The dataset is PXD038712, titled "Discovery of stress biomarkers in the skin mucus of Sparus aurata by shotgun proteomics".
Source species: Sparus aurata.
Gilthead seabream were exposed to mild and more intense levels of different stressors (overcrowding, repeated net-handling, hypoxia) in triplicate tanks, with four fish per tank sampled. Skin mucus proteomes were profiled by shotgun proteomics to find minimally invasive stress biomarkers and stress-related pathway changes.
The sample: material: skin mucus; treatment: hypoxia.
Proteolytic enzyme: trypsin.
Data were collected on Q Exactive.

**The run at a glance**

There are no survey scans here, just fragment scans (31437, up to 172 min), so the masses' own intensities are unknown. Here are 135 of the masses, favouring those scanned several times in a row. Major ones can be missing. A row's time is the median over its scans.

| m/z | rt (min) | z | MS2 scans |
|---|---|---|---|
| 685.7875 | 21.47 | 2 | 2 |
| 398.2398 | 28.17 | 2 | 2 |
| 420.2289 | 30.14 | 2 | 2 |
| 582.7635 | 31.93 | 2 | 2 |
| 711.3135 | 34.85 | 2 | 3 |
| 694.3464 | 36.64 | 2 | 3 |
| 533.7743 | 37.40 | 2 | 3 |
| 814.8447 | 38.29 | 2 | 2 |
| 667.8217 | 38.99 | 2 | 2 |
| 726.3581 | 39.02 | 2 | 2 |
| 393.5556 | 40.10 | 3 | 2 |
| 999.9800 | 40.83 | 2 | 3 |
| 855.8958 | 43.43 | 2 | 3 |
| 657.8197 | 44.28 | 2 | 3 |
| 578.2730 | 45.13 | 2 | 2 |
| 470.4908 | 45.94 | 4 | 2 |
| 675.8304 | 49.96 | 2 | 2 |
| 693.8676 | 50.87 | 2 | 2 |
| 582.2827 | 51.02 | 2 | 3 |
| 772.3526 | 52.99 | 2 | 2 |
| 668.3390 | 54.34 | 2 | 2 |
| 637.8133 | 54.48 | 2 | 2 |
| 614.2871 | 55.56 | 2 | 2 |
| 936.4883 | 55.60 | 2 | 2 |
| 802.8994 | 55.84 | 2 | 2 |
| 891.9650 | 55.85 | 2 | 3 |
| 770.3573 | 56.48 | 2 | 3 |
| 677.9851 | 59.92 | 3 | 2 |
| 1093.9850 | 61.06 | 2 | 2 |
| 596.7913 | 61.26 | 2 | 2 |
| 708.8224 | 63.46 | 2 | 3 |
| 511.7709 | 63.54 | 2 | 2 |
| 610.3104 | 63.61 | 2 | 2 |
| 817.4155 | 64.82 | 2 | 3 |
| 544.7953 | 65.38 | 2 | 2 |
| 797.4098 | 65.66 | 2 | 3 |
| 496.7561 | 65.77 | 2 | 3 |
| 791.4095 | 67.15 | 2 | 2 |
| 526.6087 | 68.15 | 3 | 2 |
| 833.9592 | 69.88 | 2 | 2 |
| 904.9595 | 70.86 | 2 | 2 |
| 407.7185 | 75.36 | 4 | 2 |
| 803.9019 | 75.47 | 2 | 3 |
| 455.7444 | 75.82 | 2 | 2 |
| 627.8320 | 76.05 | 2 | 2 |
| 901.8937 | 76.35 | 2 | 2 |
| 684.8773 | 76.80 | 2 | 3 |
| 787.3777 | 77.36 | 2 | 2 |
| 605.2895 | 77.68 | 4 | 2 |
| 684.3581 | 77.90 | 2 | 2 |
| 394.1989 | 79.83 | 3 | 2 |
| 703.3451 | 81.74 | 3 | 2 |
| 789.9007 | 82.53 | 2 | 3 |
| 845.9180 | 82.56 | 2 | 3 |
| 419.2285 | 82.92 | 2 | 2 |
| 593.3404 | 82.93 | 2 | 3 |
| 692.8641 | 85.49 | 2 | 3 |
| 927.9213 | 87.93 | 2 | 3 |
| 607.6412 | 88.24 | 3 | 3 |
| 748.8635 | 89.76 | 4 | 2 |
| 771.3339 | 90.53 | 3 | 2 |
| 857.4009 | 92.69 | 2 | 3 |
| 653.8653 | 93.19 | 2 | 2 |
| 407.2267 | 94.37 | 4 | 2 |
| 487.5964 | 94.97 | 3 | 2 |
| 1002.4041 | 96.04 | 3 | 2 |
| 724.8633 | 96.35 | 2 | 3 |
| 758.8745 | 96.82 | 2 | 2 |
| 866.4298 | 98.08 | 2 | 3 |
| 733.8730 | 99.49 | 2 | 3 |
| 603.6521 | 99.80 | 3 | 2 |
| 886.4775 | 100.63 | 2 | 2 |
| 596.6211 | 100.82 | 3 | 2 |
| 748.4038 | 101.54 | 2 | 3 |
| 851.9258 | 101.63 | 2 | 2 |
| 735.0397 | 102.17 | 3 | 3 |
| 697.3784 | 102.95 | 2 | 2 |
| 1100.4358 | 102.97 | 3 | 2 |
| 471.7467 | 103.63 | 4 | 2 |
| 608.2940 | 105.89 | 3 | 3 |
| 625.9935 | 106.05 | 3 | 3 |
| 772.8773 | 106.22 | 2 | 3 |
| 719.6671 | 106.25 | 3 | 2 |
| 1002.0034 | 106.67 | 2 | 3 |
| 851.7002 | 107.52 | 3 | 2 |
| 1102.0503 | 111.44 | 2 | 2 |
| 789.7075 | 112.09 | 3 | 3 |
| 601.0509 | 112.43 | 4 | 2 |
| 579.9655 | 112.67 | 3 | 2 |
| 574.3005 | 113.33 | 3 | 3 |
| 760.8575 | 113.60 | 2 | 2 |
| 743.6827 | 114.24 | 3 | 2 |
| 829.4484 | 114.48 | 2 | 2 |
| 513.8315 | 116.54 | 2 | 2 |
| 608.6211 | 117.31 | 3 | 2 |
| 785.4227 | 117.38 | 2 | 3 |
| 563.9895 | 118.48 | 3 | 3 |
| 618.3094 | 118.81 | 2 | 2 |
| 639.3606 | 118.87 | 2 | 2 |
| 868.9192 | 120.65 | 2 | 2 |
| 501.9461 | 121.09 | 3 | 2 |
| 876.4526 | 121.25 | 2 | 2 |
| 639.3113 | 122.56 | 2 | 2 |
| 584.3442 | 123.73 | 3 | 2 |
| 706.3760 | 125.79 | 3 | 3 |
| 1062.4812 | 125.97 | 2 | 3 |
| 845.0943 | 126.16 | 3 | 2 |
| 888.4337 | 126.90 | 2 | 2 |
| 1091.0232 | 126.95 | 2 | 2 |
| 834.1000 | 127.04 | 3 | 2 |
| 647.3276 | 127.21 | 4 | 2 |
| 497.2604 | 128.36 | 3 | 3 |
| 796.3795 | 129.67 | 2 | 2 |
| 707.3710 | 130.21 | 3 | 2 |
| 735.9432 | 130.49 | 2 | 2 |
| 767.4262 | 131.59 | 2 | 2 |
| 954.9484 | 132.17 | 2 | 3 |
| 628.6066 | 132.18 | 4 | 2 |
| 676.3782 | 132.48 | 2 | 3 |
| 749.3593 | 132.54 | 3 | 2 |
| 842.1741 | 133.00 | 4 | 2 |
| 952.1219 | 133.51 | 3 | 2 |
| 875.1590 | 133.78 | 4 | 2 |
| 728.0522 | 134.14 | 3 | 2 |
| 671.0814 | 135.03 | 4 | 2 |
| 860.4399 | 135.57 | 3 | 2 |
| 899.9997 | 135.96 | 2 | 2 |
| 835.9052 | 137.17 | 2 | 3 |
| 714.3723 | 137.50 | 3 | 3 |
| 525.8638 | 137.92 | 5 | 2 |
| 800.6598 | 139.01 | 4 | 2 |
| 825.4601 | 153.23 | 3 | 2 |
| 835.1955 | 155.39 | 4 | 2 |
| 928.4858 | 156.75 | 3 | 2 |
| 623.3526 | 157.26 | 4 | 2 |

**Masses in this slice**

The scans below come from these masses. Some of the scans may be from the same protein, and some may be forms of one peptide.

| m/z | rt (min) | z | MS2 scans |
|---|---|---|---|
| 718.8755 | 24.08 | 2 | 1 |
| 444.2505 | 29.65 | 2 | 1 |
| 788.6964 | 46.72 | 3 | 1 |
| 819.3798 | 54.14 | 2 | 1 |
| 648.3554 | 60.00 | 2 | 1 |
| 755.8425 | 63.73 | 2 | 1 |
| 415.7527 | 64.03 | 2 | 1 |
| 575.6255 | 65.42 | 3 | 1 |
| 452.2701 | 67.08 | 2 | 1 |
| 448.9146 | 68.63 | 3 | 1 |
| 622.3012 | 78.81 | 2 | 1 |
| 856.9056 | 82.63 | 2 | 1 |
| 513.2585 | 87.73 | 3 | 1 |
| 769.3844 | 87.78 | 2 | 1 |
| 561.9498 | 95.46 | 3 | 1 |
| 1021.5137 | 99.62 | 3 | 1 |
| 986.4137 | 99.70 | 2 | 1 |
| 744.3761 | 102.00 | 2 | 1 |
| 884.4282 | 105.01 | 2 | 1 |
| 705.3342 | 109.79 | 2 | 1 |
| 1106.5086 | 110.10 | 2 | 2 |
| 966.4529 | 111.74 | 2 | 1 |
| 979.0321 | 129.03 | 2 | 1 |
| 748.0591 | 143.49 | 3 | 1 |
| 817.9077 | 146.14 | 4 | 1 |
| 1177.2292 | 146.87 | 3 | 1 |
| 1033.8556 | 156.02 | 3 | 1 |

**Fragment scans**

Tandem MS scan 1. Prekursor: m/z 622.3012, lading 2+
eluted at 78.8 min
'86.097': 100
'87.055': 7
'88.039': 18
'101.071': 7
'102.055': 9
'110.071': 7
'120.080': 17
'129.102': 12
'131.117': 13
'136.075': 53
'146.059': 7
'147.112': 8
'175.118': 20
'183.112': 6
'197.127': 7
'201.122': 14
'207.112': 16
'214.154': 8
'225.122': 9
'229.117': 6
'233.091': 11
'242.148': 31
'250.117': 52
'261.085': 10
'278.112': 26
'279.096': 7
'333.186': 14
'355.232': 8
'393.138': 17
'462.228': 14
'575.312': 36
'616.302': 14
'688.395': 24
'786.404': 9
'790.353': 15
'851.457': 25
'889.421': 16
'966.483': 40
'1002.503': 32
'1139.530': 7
Top candidate: NYDYILETGR [99%]
Source protein: Glycine N-methyltransferase (GNMT, A0A671WPK4)
Interpreted peaks: immonium L/I 86.097; immonium Y 136.075; a2+ 250.117; y8+ 966.483; y5+ 575.312; b2+ 278.112; y7+ 851.457; y6+ 688.395; y1+ 175.118; immonium D 88.039; b3+ 393.138; y4+ 462.228; y3+ 333.186; b2-NH3+ 261.085; immonium E 102.055; internal YD 279.096; a1+ 87.055

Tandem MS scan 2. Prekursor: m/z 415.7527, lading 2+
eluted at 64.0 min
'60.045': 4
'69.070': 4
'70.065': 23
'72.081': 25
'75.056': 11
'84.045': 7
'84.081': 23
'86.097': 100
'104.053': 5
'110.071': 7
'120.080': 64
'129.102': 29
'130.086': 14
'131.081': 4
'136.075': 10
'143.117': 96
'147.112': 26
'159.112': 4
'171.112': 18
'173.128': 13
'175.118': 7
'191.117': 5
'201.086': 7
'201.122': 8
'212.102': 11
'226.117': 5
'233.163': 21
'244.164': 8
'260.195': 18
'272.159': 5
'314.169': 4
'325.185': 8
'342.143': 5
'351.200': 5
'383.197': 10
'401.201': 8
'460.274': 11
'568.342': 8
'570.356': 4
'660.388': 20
Top candidate: GISIAELK [85%] / VASLEALK [5%]
More than one sequence is compatible with the scan.
Source protein: Tubulin folding cofactor B (TBCB, A0A671VWR8)
Interpreted peaks for the first candidate: immonium L/I 86.097; a2+ 143.117; y1-H2O+ 129.102; y1+ 147.112; immonium K-NH3 84.081; y6+ 660.388; b2+ 171.112; y2+ 260.195; y1-NH3+ 130.086; internal IS-CO 173.128; y4+ 460.274; internal IS 201.122; internal SIAE 401.201; immonium E-H2O 84.045; internal AE 201.086; internal SIA 272.159; internal IAE 314.169; immonium S 60.045

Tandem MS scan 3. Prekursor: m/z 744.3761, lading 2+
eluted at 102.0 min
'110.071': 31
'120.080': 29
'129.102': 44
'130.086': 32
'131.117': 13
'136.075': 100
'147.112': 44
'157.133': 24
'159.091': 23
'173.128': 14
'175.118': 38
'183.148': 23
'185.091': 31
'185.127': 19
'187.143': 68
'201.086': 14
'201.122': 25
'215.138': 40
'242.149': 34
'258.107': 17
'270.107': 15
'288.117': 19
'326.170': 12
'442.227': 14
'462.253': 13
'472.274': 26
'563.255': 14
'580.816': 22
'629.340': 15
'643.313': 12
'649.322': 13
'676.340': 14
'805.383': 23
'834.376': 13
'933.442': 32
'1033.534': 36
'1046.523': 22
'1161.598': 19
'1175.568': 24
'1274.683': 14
Top candidate: ALQELQELC(cam)LDR [99%]
Source protein: Si:ch73-173p19.1 (si:ch73-173p19.1, A0A671YFL1)
Interpreted peaks: y1+ 175.118; y7+ 933.442; y9+ 1175.568; a2+ 157.133; y6+ 805.383; y8+ 1046.523; b2+ 185.127; y5+ 676.340; y4+ 563.255; b4+ 442.227; y10-H2O++ 643.313

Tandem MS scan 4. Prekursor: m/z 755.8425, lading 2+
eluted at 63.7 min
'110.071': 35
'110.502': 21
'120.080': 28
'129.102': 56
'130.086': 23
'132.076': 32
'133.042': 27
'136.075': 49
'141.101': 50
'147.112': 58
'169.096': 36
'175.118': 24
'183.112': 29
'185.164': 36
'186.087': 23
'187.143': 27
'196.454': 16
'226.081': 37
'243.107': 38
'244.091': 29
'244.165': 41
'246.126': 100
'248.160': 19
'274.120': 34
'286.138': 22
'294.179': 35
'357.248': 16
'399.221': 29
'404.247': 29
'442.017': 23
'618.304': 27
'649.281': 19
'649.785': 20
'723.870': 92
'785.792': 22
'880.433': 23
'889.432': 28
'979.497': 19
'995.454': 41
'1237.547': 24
Top candidate: C(cam)LNQGC(cam)SWTGSIK [90%]
Source protein: TNF receptor-associated factor (traf2b, A0A671YW81)
Interpreted peaks: a2+ 246.126; y1+ 147.112; y1-H2O+ 129.102; y9+ 995.454; b2+ 274.120; y4+ 404.247; a1+ 133.042; y11+ 1237.547; y1-NH3+ 130.086

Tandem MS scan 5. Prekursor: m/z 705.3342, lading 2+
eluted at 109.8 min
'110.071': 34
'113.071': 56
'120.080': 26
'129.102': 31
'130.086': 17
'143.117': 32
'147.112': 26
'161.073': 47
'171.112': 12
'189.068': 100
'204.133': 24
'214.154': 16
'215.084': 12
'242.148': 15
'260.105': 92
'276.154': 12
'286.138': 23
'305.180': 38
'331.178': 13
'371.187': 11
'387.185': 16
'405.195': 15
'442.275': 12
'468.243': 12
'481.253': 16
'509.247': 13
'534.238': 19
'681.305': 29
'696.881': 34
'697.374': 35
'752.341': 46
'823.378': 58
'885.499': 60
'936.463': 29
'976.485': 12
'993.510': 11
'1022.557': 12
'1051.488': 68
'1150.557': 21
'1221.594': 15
Top candidate: GMAVDLAAFEEEK [99%]
Source protein: Alanine--tRNA ligase (AARS, A0A671VHR4)
Interpreted peaks: b2+ 189.068; b3+ 260.105; y9+ 1051.488; y7+ 823.378; a2+ 161.073; y6+ 752.341; internal AV-CO 143.117; y1-H2O+ 129.102; y8+ 936.463; y5+ 681.305; y1+ 147.112; immonium F 120.080; internal AVD 286.138; y10+ 1150.557; y4+ 534.238; y1-NH3+ 130.086; y3-H2O+ 387.185; y3+ 405.195; y11+ 1221.594; internal AV 171.112; y2+ 276.154; internal DLAA 371.187
Further peaks fit a co-eluting peptide: QLFHPEQLITGK (2+, m/z 705.89): y2+ 204.133; b2+ 242.148; y3+ 305.180; y8+ 885.499; b8+ 993.510; y9+ 1022.557

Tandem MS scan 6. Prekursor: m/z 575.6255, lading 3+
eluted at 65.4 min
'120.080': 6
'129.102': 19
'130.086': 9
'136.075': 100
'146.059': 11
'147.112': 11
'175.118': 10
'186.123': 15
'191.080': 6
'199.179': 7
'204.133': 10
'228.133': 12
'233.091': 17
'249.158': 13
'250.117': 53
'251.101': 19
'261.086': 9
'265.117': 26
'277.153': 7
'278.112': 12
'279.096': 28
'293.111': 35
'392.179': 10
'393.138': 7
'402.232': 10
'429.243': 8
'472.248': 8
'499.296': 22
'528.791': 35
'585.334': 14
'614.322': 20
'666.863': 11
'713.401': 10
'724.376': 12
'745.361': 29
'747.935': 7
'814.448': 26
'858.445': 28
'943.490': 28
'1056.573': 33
Against scan 1, this peptide measures about 481.27 Da heavier. Recurring here: scan 1's b2+ and b3+. Moved by the same mass: scan 1's y3+ to 814.448 (y8+ here), y4+ to 943.490 (y9+ here), y5+ to 1056.573 (y10+ here).
Top candidate: NYDYILETGRAPQGK [99%]
Source protein: Glycine N-methyltransferase (GNMT, A0A671WPK4)
Interpreted peaks: immonium Y 136.075; a2+ 250.117; y10++ 528.791; y10+ 1056.573; y9+ 943.490; internal YD 279.096; y8+ 814.448; y1-H2O+ 129.102; internal YD-CO 251.101; y2-H2O+ 186.123; y11++ 585.334; internal YI-CO 249.158; y13++ 724.376; b2+ 278.112; y1+ 147.112; y12++ 666.863; internal DYI 392.179; y2+ 204.133; y7+ 713.401; y1-NH3+ 130.086; b2-NH3+ 261.086; y9++ 472.248; y4+ 429.243; b3+ 393.138; internal YI 277.153

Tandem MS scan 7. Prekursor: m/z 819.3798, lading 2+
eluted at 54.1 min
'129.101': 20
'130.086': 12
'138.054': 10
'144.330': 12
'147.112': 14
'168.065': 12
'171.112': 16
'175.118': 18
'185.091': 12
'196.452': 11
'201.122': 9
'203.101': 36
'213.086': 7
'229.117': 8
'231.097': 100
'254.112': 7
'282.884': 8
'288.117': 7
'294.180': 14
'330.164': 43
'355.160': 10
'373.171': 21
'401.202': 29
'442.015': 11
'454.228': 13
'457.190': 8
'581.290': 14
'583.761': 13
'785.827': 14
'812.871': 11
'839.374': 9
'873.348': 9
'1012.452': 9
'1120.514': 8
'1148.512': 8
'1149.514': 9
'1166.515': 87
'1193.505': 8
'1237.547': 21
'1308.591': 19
Top candidate: TEVAAPTEEETGEFK [99%]
Source protein: Molecule interacting with CasL protein 1 (MICAL1, A0A671UJ42)
Interpreted peaks: b2+ 231.097; y10+ 1166.515; b3+ 330.164; a2+ 203.101; b4+ 401.202; y11+ 1237.547; y1-H2O+ 129.101; y12+ 1308.591; internal VA 171.112; y1+ 147.112; y5+ 581.290; y2+ 294.180; y10++ 583.761; b5-H2O+ 454.228; y1-NH3+ 130.086; y10-H2O+ isotope 1149.514; internal EV-CO 201.122; y7+ 839.374; internal EV 229.117; y10-H2O+ 1148.512; internal PTEE 457.190; b2-H2O+ 213.086; internal ETG 288.117

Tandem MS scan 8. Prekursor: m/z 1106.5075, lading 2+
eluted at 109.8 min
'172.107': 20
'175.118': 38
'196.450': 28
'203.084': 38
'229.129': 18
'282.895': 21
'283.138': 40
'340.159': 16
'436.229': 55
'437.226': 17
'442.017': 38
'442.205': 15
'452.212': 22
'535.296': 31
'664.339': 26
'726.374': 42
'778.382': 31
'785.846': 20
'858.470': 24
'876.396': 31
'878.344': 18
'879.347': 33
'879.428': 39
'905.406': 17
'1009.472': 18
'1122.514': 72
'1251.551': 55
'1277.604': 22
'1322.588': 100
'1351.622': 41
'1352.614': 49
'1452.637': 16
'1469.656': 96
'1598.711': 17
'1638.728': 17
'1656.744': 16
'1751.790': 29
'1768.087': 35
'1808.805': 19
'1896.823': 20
Top candidate: AMLSGPGQFAENETNEVNFR via the M+1 peak [85%]
Source protein: Elongin-C (ELOC, A0A671XHS2)
Interpreted peaks: y11+ 1322.588; y12+ 1469.656; y9+ 1122.514; y10+ 1251.551; y3+ 436.229; internal PGQ 283.138; y7+ 879.428; y1+ 175.118; b2+ 203.084; y15++ 876.396; y6+ 778.382; y4+ 535.296; y15+ 1751.790; y5+ 664.339; y16+ 1808.805; y12-NH3+ 1452.637; internal GPGQ 340.159; b5-H2O+ 442.205

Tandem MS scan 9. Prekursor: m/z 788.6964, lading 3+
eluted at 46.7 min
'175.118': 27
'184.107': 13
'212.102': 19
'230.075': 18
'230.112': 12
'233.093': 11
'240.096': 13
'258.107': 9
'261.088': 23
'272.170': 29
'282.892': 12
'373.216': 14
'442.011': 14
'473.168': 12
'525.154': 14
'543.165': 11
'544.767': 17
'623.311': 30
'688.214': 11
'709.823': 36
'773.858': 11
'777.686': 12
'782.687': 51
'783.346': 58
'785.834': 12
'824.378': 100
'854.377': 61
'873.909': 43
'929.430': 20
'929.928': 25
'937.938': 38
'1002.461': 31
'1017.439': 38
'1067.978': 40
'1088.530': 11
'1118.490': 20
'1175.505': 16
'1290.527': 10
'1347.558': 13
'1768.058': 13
Top candidate: QTMEQVTQSQDQIEEERER [99%]
Source protein: Cingulin b (cgnb, A0A671UQ60)
Interpreted peaks: y13++ 824.378; prec-H2O+++ 782.687; y14++ 873.909; y17++ 1067.978; y15++ 937.938; y11++ 709.823; y16++ 1002.461; y1+ 175.118; y15-NH3++ isotope 929.928; internal ME 261.088; y15-NH3++ 929.430; b2-H2O+ 212.102; y8++ 544.767; internal EQ-H2O 240.096; b4-NH3+ 473.168; b2+ 230.112; y8+ 1088.530; internal TM 233.093; y12++ 773.858; internal EQ 258.107

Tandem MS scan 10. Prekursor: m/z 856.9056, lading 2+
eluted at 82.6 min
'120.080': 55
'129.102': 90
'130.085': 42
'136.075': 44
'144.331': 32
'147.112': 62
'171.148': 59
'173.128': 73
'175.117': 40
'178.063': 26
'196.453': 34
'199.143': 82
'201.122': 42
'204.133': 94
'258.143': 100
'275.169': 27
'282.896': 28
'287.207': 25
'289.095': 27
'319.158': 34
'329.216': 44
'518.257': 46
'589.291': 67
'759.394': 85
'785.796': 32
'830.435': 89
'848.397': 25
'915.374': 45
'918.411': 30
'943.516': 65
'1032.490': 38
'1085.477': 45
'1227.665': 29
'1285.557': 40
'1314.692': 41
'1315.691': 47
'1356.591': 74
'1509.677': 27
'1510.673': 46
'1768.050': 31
Top candidate: SLGVAAEGLPDQYADGK + a sodium ion in place of a proton (+21.982 Da) (site open) [90%]
Source protein: Glycine N-methyltransferase (GNMT, A0A671WPK4)
Interpreted peaks: b3+ 258.143; y2+ 204.133; y1-H2O+ 129.102; y13+ 1356.591; a2+ 173.128; y1+ 147.112; b15+ isotope 1510.673; y10+ 1085.477; y8+ 915.374; immonium Y 136.075; y1-NH3+ 130.085; b2+ 201.122; y12+ 1285.557; b11+ 1032.490; y3+ 319.158; b15+ 1509.677; prec-NH3++ 848.397

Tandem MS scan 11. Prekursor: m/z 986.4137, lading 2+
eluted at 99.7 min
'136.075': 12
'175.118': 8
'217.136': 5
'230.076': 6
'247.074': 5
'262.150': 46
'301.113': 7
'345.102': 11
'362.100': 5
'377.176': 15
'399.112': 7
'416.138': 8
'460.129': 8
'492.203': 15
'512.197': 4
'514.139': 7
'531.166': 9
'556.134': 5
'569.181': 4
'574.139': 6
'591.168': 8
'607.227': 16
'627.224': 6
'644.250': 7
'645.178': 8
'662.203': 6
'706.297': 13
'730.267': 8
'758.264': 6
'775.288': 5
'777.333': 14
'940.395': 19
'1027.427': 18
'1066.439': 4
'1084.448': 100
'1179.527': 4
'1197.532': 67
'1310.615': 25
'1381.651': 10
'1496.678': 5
Top candidate: MDDNDALLGSYAVDDDSR [99%]
Source protein: Tubulin folding cofactor B (TBCB, A0A671VWR8)
Interpreted peaks: y10+ 1084.448; y11+ 1197.532; y2+ 262.150; y12+ 1310.615; y8+ 940.395; y9+ 1027.427; y5+ 607.227; y4+ 492.203; y3+ 377.176; y7+ 777.333; y6+ 706.297; immonium Y 136.075; internal DDN 345.102; y13+ 1381.651; y1+ 175.118; internal DDND 460.129; b5+ 591.168; internal DNDA 416.138; b6-NH3+ 645.178; internal NDA 301.113; b5-NH3+ 574.139; b6+ 662.203; internal DN 230.076; b7-NH3+ 758.264; b2+ 247.074; b3+ 362.100; b7+ 775.288; y14+ 1496.678; y10-H2O+ 1066.439; y11-H2O+ 1179.527

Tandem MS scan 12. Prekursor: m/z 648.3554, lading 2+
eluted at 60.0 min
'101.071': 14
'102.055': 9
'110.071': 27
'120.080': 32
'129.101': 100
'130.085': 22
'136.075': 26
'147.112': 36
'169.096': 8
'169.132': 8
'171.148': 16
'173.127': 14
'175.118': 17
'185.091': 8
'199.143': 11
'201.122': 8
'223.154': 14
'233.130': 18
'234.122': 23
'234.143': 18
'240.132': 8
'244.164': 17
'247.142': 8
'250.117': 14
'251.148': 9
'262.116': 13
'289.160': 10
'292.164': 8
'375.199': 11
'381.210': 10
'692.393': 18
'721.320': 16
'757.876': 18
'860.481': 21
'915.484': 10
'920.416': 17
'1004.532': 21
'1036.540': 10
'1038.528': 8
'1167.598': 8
Top candidate: KYGSPAPTIFSK [99%]
Source protein: Histidine triad nucleotide binding protein 2 (HINT2, A0A671UHA4)
Interpreted peaks: y1-H2O+ 129.101; y1+ 147.112; immonium F 120.080; immonium Y 136.075; y1-NH3+ 130.085; y10+ 1004.532; y8+ 860.481; y2+ 234.143; y6+ 692.393; b9+ 915.484; y3+ 381.210; y11+ 1167.598; b2+ 292.164

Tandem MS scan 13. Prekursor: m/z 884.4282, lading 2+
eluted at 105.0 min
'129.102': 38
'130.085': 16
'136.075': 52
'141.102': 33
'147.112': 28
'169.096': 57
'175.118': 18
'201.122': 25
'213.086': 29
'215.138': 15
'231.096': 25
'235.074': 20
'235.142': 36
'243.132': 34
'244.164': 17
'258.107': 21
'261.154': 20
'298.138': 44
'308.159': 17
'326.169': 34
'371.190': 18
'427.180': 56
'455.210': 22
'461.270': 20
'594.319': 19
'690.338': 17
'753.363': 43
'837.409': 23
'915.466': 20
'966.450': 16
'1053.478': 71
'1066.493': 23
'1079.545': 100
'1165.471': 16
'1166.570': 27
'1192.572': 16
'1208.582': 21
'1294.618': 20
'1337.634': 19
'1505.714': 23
Top candidate: YVPAEEPTTWGGYLGK [90%]
Source protein: WD repeat domain, phosphoinositide interacting 2 (WIPI2, A0A671WTM6)
Interpreted peaks: y10+ 1079.545; internal PAEE 427.180; immonium Y 136.075; internal PAE 298.138; y14++ 753.363; y1-H2O+ 129.102; a2+ 235.142; y1+ 147.112; y14+ 1505.714; y11+ 1208.582; y12+ 1337.634; y6+ 594.319; y1-NH3+ 130.085
Further peaks fit a co-eluting peptide: ETLEQLSEFNDSLNK (2+, m/z 883.93): b2+ 231.096; y2+ 261.154; y4+ 461.270; y6+ 690.338; y7+ 837.409; y8+ 966.450; y9+ 1053.478; y11+ 1294.618

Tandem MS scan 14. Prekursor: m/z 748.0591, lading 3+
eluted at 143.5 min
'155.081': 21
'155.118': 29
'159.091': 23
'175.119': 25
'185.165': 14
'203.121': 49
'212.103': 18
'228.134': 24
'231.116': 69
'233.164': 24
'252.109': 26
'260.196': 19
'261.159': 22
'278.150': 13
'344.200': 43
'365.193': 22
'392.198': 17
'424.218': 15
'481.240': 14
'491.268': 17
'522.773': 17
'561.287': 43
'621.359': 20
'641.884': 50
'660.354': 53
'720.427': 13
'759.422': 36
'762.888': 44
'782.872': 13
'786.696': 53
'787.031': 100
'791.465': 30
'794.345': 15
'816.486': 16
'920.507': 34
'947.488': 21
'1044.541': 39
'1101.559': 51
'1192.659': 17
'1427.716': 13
Top candidate: VMLFIGGPPTQGPGMVVGDELK [99%]
Source protein: Protein transport protein SEC23 (SEC23B, A0A671TXD4)
Interpreted peaks: b2+ 231.116; y6+ 660.354; y11+ 1101.559; a2+ 203.121; y15++ 762.888; y5+ 561.287; b3+ 344.200; y10+ 1044.541; y7+ 759.422; internal IGG 228.134; internal LF-CO 233.164; internal LF 261.159; y9+ 947.488; internal GP 155.081; y2+ 260.196; internal GGP 212.103; y10++ 522.773; internal MLF 392.198; b4+ 491.268; internal PPTQ 424.218; internal PPTQG 481.240; y14+ 1427.716

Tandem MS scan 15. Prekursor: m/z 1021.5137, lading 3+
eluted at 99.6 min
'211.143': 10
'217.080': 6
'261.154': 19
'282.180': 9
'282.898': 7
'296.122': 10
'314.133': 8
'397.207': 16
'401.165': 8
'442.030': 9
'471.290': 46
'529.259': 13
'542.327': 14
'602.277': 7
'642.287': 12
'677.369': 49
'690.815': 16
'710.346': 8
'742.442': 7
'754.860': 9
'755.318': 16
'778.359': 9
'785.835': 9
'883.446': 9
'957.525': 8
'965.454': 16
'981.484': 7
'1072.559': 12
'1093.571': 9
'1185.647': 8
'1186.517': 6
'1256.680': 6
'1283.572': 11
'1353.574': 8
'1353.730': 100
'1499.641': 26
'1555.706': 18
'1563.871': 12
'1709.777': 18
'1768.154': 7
Top candidate: DTPSESKPPASTDGEPIPAIDTNSLAPINK [90%]
Source protein: Cingulin b (cgnb, A0A671UQ60)
Interpreted peaks: y13+ 1353.730; y13++ 677.369; y4+ 471.290; b15+ 1499.641; y2+ 261.154; b17+ 1709.777; internal GEPI 397.207; y5+ 542.327; internal PSESK 529.259; y15+ 1563.871; y10+ 1072.559; b3-H2O+ 296.122; internal PI 211.143; internal IPA 282.180; b14-NH3+ 1353.574; y9+ 957.525; b4+ 401.165; b3+ 314.133; y11+ 1185.647; y7+ 742.442; b2+ 217.080; y12+ 1256.680

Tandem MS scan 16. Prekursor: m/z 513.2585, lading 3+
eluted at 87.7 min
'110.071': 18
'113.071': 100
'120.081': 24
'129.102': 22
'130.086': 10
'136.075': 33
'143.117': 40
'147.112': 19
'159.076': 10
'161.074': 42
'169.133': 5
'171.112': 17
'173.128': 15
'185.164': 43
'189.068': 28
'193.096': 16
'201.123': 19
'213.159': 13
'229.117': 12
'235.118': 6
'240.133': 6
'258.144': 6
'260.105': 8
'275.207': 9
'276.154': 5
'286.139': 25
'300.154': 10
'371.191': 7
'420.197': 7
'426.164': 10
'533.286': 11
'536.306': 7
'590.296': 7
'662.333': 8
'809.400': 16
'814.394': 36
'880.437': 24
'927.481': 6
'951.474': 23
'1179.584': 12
Relative to scan 5, the neutral mass is about 128.10 Da heavier. Shared peaks include that scan's b2+, b3+ and y1+. Shifted by that mass: scan 5's y3+ to 533.286 (y4+ here), y4+ to 662.333 (y5+ here), y5+ to 809.400 (y6+ here), y6+ to 880.437 (y7+ here), y7+ to 951.474 (y8+ here).
Top candidate: GMAVDLAAFEEEKK [99%]
Source protein: Alanine--tRNA ligase (AARS, A0A671VHR4)
Interpreted peaks: a2+ 161.074; b2+ 189.068; internal AVD 286.139; y7+ 880.437; immonium F 120.081; y8+ 951.474; y1-H2O+ 129.102; y1+ 147.112; y6+ 809.400; y10+ 1179.584; y4+ 533.286; internal DLA 300.154; y1-NH3+ 130.086; y2+ 275.207; b3+ 260.105; y5+ 662.333; internal DLAA 371.191; y10++ 590.296; y4-H2O++ 258.144

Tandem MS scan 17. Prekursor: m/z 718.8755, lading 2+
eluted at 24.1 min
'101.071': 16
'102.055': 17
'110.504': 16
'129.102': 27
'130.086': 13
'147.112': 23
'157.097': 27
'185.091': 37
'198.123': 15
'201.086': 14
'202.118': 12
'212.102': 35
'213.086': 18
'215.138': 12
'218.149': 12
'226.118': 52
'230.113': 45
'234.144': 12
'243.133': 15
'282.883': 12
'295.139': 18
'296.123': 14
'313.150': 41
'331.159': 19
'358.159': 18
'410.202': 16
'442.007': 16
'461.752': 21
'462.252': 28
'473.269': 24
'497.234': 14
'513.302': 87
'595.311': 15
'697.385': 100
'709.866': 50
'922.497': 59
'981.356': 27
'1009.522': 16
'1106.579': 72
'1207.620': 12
Top candidate: QTTPSPQPSPPTAK [99%]
Source protein: Molecule interacting with CasL protein 1 (MICAL1, A0A671UJ42)
Interpreted peaks: y7+ 697.385; y5+ 513.302; y11+ 1106.579; y9+ 922.497; internal PQ 226.118; prec-H2O++ 709.866; b2+ 230.113; b3-H2O+ 313.150; internal PS 185.091; b2-H2O+ 212.102; y1-H2O+ 129.102; internal PS-CO 157.097; y1+ 147.112; y9++ 461.752; b3+ 331.159; b2-NH3+ 213.086; a1+ 101.071; b4-H2O+ 410.202; y10+ 1009.522; internal PQ-CO 198.123; y12-H2O++ 595.311; b5-H2O+ 497.234; y1-NH3+ 130.086; y2+ 218.149; y12+ 1207.620; a2+ 202.118

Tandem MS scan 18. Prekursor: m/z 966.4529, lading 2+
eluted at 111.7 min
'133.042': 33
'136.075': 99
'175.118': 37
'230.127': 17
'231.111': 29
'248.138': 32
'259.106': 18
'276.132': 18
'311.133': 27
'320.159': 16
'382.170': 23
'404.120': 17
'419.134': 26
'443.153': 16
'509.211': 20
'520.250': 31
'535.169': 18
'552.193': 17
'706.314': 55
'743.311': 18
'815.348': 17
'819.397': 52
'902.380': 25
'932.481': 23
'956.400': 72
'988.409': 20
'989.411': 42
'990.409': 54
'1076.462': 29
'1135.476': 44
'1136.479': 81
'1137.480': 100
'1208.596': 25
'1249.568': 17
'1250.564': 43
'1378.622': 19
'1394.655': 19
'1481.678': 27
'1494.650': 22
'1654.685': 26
Top candidate: VGYESGEFEILGEGC(cam)GVK via the M+2 peak [90%]
Source protein: Dynactin 2 (p50) (DCTN2, A0A671Y654)
Interpreted peaks: immonium Y 136.075; y7+ 706.314; y8+ 819.397; immonium C(cam) 133.042; y5+ 520.250; y14+ 1481.678; y11+ 1208.596; y9+ 932.481; y13+ 1394.655; internal GEGC(cam) 404.120; b3+ 320.159

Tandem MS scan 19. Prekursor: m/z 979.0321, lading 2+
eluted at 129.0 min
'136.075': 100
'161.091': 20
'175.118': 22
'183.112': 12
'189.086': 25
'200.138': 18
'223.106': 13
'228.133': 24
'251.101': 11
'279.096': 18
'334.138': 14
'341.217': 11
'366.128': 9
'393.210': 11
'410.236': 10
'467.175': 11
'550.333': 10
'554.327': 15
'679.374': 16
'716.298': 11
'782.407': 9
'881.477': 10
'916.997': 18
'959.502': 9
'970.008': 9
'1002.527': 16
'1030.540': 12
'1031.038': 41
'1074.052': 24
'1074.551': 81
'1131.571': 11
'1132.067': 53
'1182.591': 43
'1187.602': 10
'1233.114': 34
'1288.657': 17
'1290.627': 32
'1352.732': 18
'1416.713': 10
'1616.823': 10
Top candidate: QVLSLQTLDVEDQEVLK [90%]
Source protein: Poly [ADP-ribose] polymerase (LOC115581324, A0A671UDR1)
Interpreted peaks: b2+ 228.133; a2+ 200.138; y11+ 1288.657; b3+ 341.217; b4-H2O+ 410.236; y12+ 1416.713; y10+ 1187.602; y14+ 1616.823; y8+ 959.502; prec-H2O++ 970.008

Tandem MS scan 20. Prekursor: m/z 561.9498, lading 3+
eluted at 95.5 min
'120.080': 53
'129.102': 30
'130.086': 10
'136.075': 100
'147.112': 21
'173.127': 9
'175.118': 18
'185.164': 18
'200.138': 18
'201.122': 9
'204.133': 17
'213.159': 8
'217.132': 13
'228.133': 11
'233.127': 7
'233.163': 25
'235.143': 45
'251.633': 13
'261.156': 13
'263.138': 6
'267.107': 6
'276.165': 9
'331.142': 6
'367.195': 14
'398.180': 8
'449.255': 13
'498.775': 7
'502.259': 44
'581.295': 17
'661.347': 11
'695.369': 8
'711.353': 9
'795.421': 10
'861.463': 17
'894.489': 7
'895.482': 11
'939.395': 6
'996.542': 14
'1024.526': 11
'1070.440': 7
Top candidate: VYPYHESLGSALYGK [99%]
Source protein: Poly [ADP-ribose] polymerase (LOC115581324, A0A671UDR1)
Interpreted peaks: immonium Y 136.075; a2+ 235.143; y1-H2O+ 129.102; y1+ 147.112; y2+ 204.133; y11++ 581.295; y3+ 367.195; y9+ 895.482; y10+ 1024.526; y1-NH3+ 130.086; y13++ 711.353; y5++ 276.165; internal SL-CO 173.127; internal SL 201.122; y7+ 695.369; internal PYH 398.180; internal HE 267.107; b2+ 263.138

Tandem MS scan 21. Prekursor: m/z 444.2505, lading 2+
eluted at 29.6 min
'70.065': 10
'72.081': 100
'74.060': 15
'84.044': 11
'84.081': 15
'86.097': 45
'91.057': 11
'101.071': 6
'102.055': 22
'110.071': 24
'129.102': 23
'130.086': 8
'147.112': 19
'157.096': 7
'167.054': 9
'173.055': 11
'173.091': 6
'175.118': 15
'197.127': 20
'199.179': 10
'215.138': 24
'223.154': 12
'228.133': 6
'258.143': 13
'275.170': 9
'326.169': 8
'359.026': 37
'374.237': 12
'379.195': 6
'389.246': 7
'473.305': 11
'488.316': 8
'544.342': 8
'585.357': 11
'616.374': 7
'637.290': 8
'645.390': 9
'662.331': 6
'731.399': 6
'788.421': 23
Top candidate: VGDQVTLR [99%]
Source protein: Alanine--tRNA ligase (AARS, A0A671VHR4)
Interpreted peaks: immonium V 72.081; immonium L/I 86.097; a2+ 129.102; y7+ 788.421; immonium T 74.060; y1+ 175.118; immonium Q-NH3 84.044; y4+ 488.316; b2+ 157.096; y3+ 389.246; y5+ 616.374; immonium Q 101.071; y6+ 731.399

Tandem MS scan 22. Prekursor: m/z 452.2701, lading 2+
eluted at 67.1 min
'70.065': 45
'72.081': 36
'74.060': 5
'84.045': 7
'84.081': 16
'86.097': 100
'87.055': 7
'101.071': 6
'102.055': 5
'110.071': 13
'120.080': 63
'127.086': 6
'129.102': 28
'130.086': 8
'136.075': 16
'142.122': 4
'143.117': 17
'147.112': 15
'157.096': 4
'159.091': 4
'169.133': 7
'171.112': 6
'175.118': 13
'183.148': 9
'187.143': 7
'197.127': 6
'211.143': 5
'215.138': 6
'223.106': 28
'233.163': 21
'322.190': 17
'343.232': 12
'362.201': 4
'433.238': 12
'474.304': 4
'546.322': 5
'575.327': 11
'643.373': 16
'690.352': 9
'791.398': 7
Top candidate: LFPLAAGSK [99%]
Source protein: Poly [ADP-ribose] polymerase (LOC115581324, A0A671UDR1)
Interpreted peaks: immonium L/I 86.097; immonium F 120.080; immonium P 70.065; y1-H2O+ 129.102; a2+ 233.163; y7++ 322.190; y7+ 643.373; immonium K-NH3 84.081; y1+ 147.112; y5+ 433.238; internal PL-CO 183.148; y1-NH3+ 130.086; internal PL 211.143; y6+ 546.322; y4+ 362.201

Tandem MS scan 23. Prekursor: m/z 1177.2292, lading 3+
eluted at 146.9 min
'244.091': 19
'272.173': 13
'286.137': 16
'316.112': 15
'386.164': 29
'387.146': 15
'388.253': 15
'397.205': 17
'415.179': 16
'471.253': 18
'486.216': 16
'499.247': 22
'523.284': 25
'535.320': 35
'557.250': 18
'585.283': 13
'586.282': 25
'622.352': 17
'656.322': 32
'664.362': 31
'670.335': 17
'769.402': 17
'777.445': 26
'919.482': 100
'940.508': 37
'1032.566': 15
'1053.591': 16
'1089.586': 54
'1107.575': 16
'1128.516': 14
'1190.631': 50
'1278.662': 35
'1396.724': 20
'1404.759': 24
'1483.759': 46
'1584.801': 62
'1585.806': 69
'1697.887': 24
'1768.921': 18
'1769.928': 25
Top candidate: AAQDISPDMSLSYDDGSQMITITGLPAEVFQTK [90%]
Source protein: Poly [ADP-ribose] polymerase (LOC115581324, A0A671UDR1)
Interpreted peaks: y8+ 919.482; y10+ 1089.586; y11+ 1190.631; b4+ 386.164; y4+ 523.284; b6+ 586.282; y13+ 1404.759; b5+ 499.247; a5+ 471.253; y5+ 622.352; internal PAEV 397.205; y9+ 1032.566
Further peaks fit a co-eluting peptide: AVVGEEALTSDDLLYLEFLQK (2+, m/z 1177.12): y3+ 388.253; y4+ 535.320; b6+ 585.283; b7+ 656.322; y5+ 664.362; b8+ 769.402; y6+ 777.445; y7+ 940.508; y8+ 1053.591; y11+ 1396.724; y12+ 1483.759; y13+ 1584.801; y14+ 1697.887; y15+ 1768.921

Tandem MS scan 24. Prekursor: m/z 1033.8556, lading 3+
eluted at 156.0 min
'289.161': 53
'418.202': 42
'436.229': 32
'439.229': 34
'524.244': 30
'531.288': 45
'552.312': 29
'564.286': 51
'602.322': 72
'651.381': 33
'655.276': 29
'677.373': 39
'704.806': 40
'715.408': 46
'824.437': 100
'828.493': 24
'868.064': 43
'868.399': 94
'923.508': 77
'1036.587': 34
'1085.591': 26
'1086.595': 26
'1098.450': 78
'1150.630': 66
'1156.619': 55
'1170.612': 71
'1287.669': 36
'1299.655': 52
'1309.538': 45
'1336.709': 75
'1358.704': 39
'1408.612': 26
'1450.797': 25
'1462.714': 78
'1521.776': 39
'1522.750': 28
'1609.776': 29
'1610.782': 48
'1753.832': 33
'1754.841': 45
Top candidate: DASHLVNMDDPNVLEIWNLVFIQFNR [90%]
Source protein: Alanine--tRNA ligase (AARS, A0A671VHR4)
Interpreted peaks: y6+ 824.437; b8+ 868.399; b10+ 1098.450; y7+ 923.508; y10+ 1336.709; y9+ 1150.630; y2+ 289.161; y4+ 564.286; b12+ 1309.538; b13++ 704.806; y5+ 677.373; y8+ 1036.587; y3+ 436.229; b5+ 524.244; b12++ 655.276; b13+ 1408.612

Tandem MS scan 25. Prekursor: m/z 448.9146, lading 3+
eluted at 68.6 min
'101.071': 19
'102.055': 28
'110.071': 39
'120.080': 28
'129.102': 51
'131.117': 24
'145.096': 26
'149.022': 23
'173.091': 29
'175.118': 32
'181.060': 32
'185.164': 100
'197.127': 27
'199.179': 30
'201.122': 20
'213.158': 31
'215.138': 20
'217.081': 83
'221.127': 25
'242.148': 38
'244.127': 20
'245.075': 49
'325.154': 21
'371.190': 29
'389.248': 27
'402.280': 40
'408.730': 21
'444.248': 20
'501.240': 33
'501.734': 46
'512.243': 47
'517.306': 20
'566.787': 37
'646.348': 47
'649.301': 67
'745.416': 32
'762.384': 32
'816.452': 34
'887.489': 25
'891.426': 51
Top candidate: VLLQEIHSYSR [99%]
Source protein: Poly [ADP-ribose] polymerase (LOC115581324, A0A671UDR1)
Interpreted peaks: a2+ 185.164; y5+ 649.301; y7+ 891.426; y4+ 512.243; y8-NH3++ 501.734; immonium H 110.071; internal LQ 242.148; y9++ 566.787; b7-NH3+ 816.452; y8-H2O++ 501.240; y6+ 762.384; y1+ 175.118; b2+ 213.158; internal LQE 371.190; immonium E 102.055; y5++ 325.154; b7-NH3++ 408.730; immonium Q 101.071
Further peaks fit a co-eluting peptide: DELTAAVEDVRK (3+, m/z 449.24): b2+ 245.075; y3+ 402.280; y4+ 517.306; y5+ 646.348; y6+ 745.416; y8+ 887.489

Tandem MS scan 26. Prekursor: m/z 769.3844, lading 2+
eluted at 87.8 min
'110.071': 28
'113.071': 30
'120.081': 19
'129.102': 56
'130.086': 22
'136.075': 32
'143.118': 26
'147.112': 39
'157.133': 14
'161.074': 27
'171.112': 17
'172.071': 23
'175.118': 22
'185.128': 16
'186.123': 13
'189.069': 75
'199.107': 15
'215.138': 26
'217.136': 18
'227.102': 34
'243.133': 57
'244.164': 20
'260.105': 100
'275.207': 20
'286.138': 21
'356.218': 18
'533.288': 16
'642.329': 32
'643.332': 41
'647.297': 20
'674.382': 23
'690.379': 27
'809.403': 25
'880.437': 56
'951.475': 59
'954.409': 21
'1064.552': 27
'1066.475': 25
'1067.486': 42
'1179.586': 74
The same neutral mass as scan 16, at another charge and at about the same time. The peaks in common include that scan's b3+, y1+, y2+, y4+, y6+, y7+, y8+ and y10+.
Top candidate: GMAVDLAAFEEEKK [99%]
Source protein: Alanine--tRNA ligase (AARS, A0A671VHR4)
Interpreted peaks: b3+ 260.105; b2+ 189.069; y10+ 1179.586; y8+ 951.475; y1-H2O+ 129.102; y7+ 880.437; y1+ 147.112; y9+ 1064.552; a2+ 161.074; internal AV-CO 143.118; y6+ 809.403; y1-NH3+ 130.086; internal AVD 286.138; y2+ 275.207; immonium F 120.081; internal AV 171.112; internal LA 185.128; y4+ 533.288; internal LA-CO 157.133

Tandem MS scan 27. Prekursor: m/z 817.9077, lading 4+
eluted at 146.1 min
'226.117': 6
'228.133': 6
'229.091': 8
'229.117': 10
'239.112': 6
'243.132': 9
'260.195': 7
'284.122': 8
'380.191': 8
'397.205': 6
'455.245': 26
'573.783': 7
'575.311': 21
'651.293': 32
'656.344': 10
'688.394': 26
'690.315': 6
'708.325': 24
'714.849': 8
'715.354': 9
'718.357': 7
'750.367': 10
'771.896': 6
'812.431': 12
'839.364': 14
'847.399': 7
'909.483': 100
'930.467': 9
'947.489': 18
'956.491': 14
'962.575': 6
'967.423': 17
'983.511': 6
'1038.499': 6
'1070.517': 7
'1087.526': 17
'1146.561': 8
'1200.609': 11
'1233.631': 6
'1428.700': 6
Top candidate: ELHEQAMQFGQLLTHLDTTQQMINNSLK [90%]
Source protein: Dynactin 2 (p50) (DCTN2, A0A671Y654)
Interpreted peaks: y6+ 688.394; b6+ 708.325; y5+ 575.311; y8+ 947.489; b8+ 967.423; b7+ 839.364; y8-NH3+ 930.467; b2+ 243.132; b3+ 380.191; y2+ 260.195; b6-H2O+ 690.315

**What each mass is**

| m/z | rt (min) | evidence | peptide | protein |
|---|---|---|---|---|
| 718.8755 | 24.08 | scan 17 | QTTPSPQPSPPTAK | MICAL1 |
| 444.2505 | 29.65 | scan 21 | VGDQVTLR | AARS |
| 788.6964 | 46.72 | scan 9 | QTMEQVTQSQDQIEEERER | cgnb |
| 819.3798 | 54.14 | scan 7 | TEVAAPTEEETGEFK | MICAL1 |
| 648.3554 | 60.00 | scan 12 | KYGSPAPTIFSK | HINT2 |
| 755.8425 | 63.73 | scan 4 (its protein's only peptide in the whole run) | C(cam)LNQGC(cam)SWTGSIK | traf2b (rests on one peptide) |
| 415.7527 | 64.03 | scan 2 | GISIAELK | TBCB |
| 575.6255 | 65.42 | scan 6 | NYDYILETGRAPQGK | GNMT |
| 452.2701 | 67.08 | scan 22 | LFPLAAGSK | Poly [ADP-ribose] polymerase (A0A671UDR1) |
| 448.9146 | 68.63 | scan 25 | VLLQEIHSYSR | Poly [ADP-ribose] polymerase (A0A671UDR1) |
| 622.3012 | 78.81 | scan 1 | NYDYILETGR | GNMT |
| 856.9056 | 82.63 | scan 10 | SLGVAAEGLPDQYADGK with a sodium ion in place of a proton (+21.982 Da); the site is not settled | GNMT |
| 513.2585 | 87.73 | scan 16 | GMAVDLAAFEEEKK | AARS |
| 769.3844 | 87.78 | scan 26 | GMAVDLAAFEEEKK | AARS |
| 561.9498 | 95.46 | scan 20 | VYPYHESLGSALYGK | Poly [ADP-ribose] polymerase (A0A671UDR1) |
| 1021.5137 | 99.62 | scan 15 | DTPSESKPPASTDGEPIPAIDTNSLAPINK | cgnb |
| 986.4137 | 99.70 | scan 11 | MDDNDALLGSYAVDDDSR | TBCB |
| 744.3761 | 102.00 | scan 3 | ALQELQELC(cam)LDR | si:ch73-173p19.1 |
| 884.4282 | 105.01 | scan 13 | YVPAEEPTTWGGYLGK | WIPI2 |
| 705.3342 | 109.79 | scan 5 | GMAVDLAAFEEEK | AARS |
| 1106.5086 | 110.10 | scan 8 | AMLSGPGQFAENETNEVNFR via the M+1 peak | ELOC |
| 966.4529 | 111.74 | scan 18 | VGYESGEFEILGEGC(cam)GVK via the M+2 peak | DCTN2 |
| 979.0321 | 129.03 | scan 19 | QVLSLQTLDVEDQEVLK | Poly [ADP-ribose] polymerase (A0A671UDR1) |
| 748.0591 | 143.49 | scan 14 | VMLFIGGPPTQGPGMVVGDELK | SEC23B |
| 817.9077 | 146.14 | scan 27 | ELHEQAMQFGQLLTHLDTTQQMINNSLK | DCTN2 |
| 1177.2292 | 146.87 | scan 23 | AAQDISPDMSLSYDDGSQMITITGLPAEVFQTK | Poly [ADP-ribose] polymerase (A0A671UDR1) |
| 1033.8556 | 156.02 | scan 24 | DASHLVNMDDPNVLEIWNLVFIQFNR | AARS |

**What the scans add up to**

- Scans 1, 6 and 10: 3 peptides of Glycine N-methyltransferase (GNMT, A0A671WPK4). These scans cover residues 11-27 and 179-193 of its 295 residues.
- Scans 2 and 11: 2 peptides of Tubulin folding cofactor B (TBCB, A0A671VWR8). These scans cover residues 29-36 and 65-82 of its 242 residues.
- Scans 5, 16, 21, 24 and 26: 4 peptides of Alanine--tRNA ligase (AARS, A0A671VHR4). These scans cover residues 207-232, 441-454 and 593-600 of its 974 residues.
- Scans 7 and 17: 2 peptides of Molecule interacting with CasL protein 1 (MICAL1, A0A671UJ42). These scans cover residues 852-866 and 879-892 of its 1278 residues.
- Scans 9 and 15: 2 peptides of Cingulin b (cgnb, A0A671UQ60). These scans cover residues 230-259 and 571-589 of its 1206 residues.
- Scans 18 and 27: 2 peptides of Dynactin 2 (p50) (DCTN2, A0A671Y654). These scans cover residues 110-127 and 372-399 of its 435 residues.
- Scans 19, 20, 22, 23 and 25: 5 peptides of Poly [ADP-ribose] polymerase (LOC115581324, A0A671UDR1). These scans cover residues 270-284, 465-497, 570-586, 1172-1182 and 1673-1681 of its 1853 residues.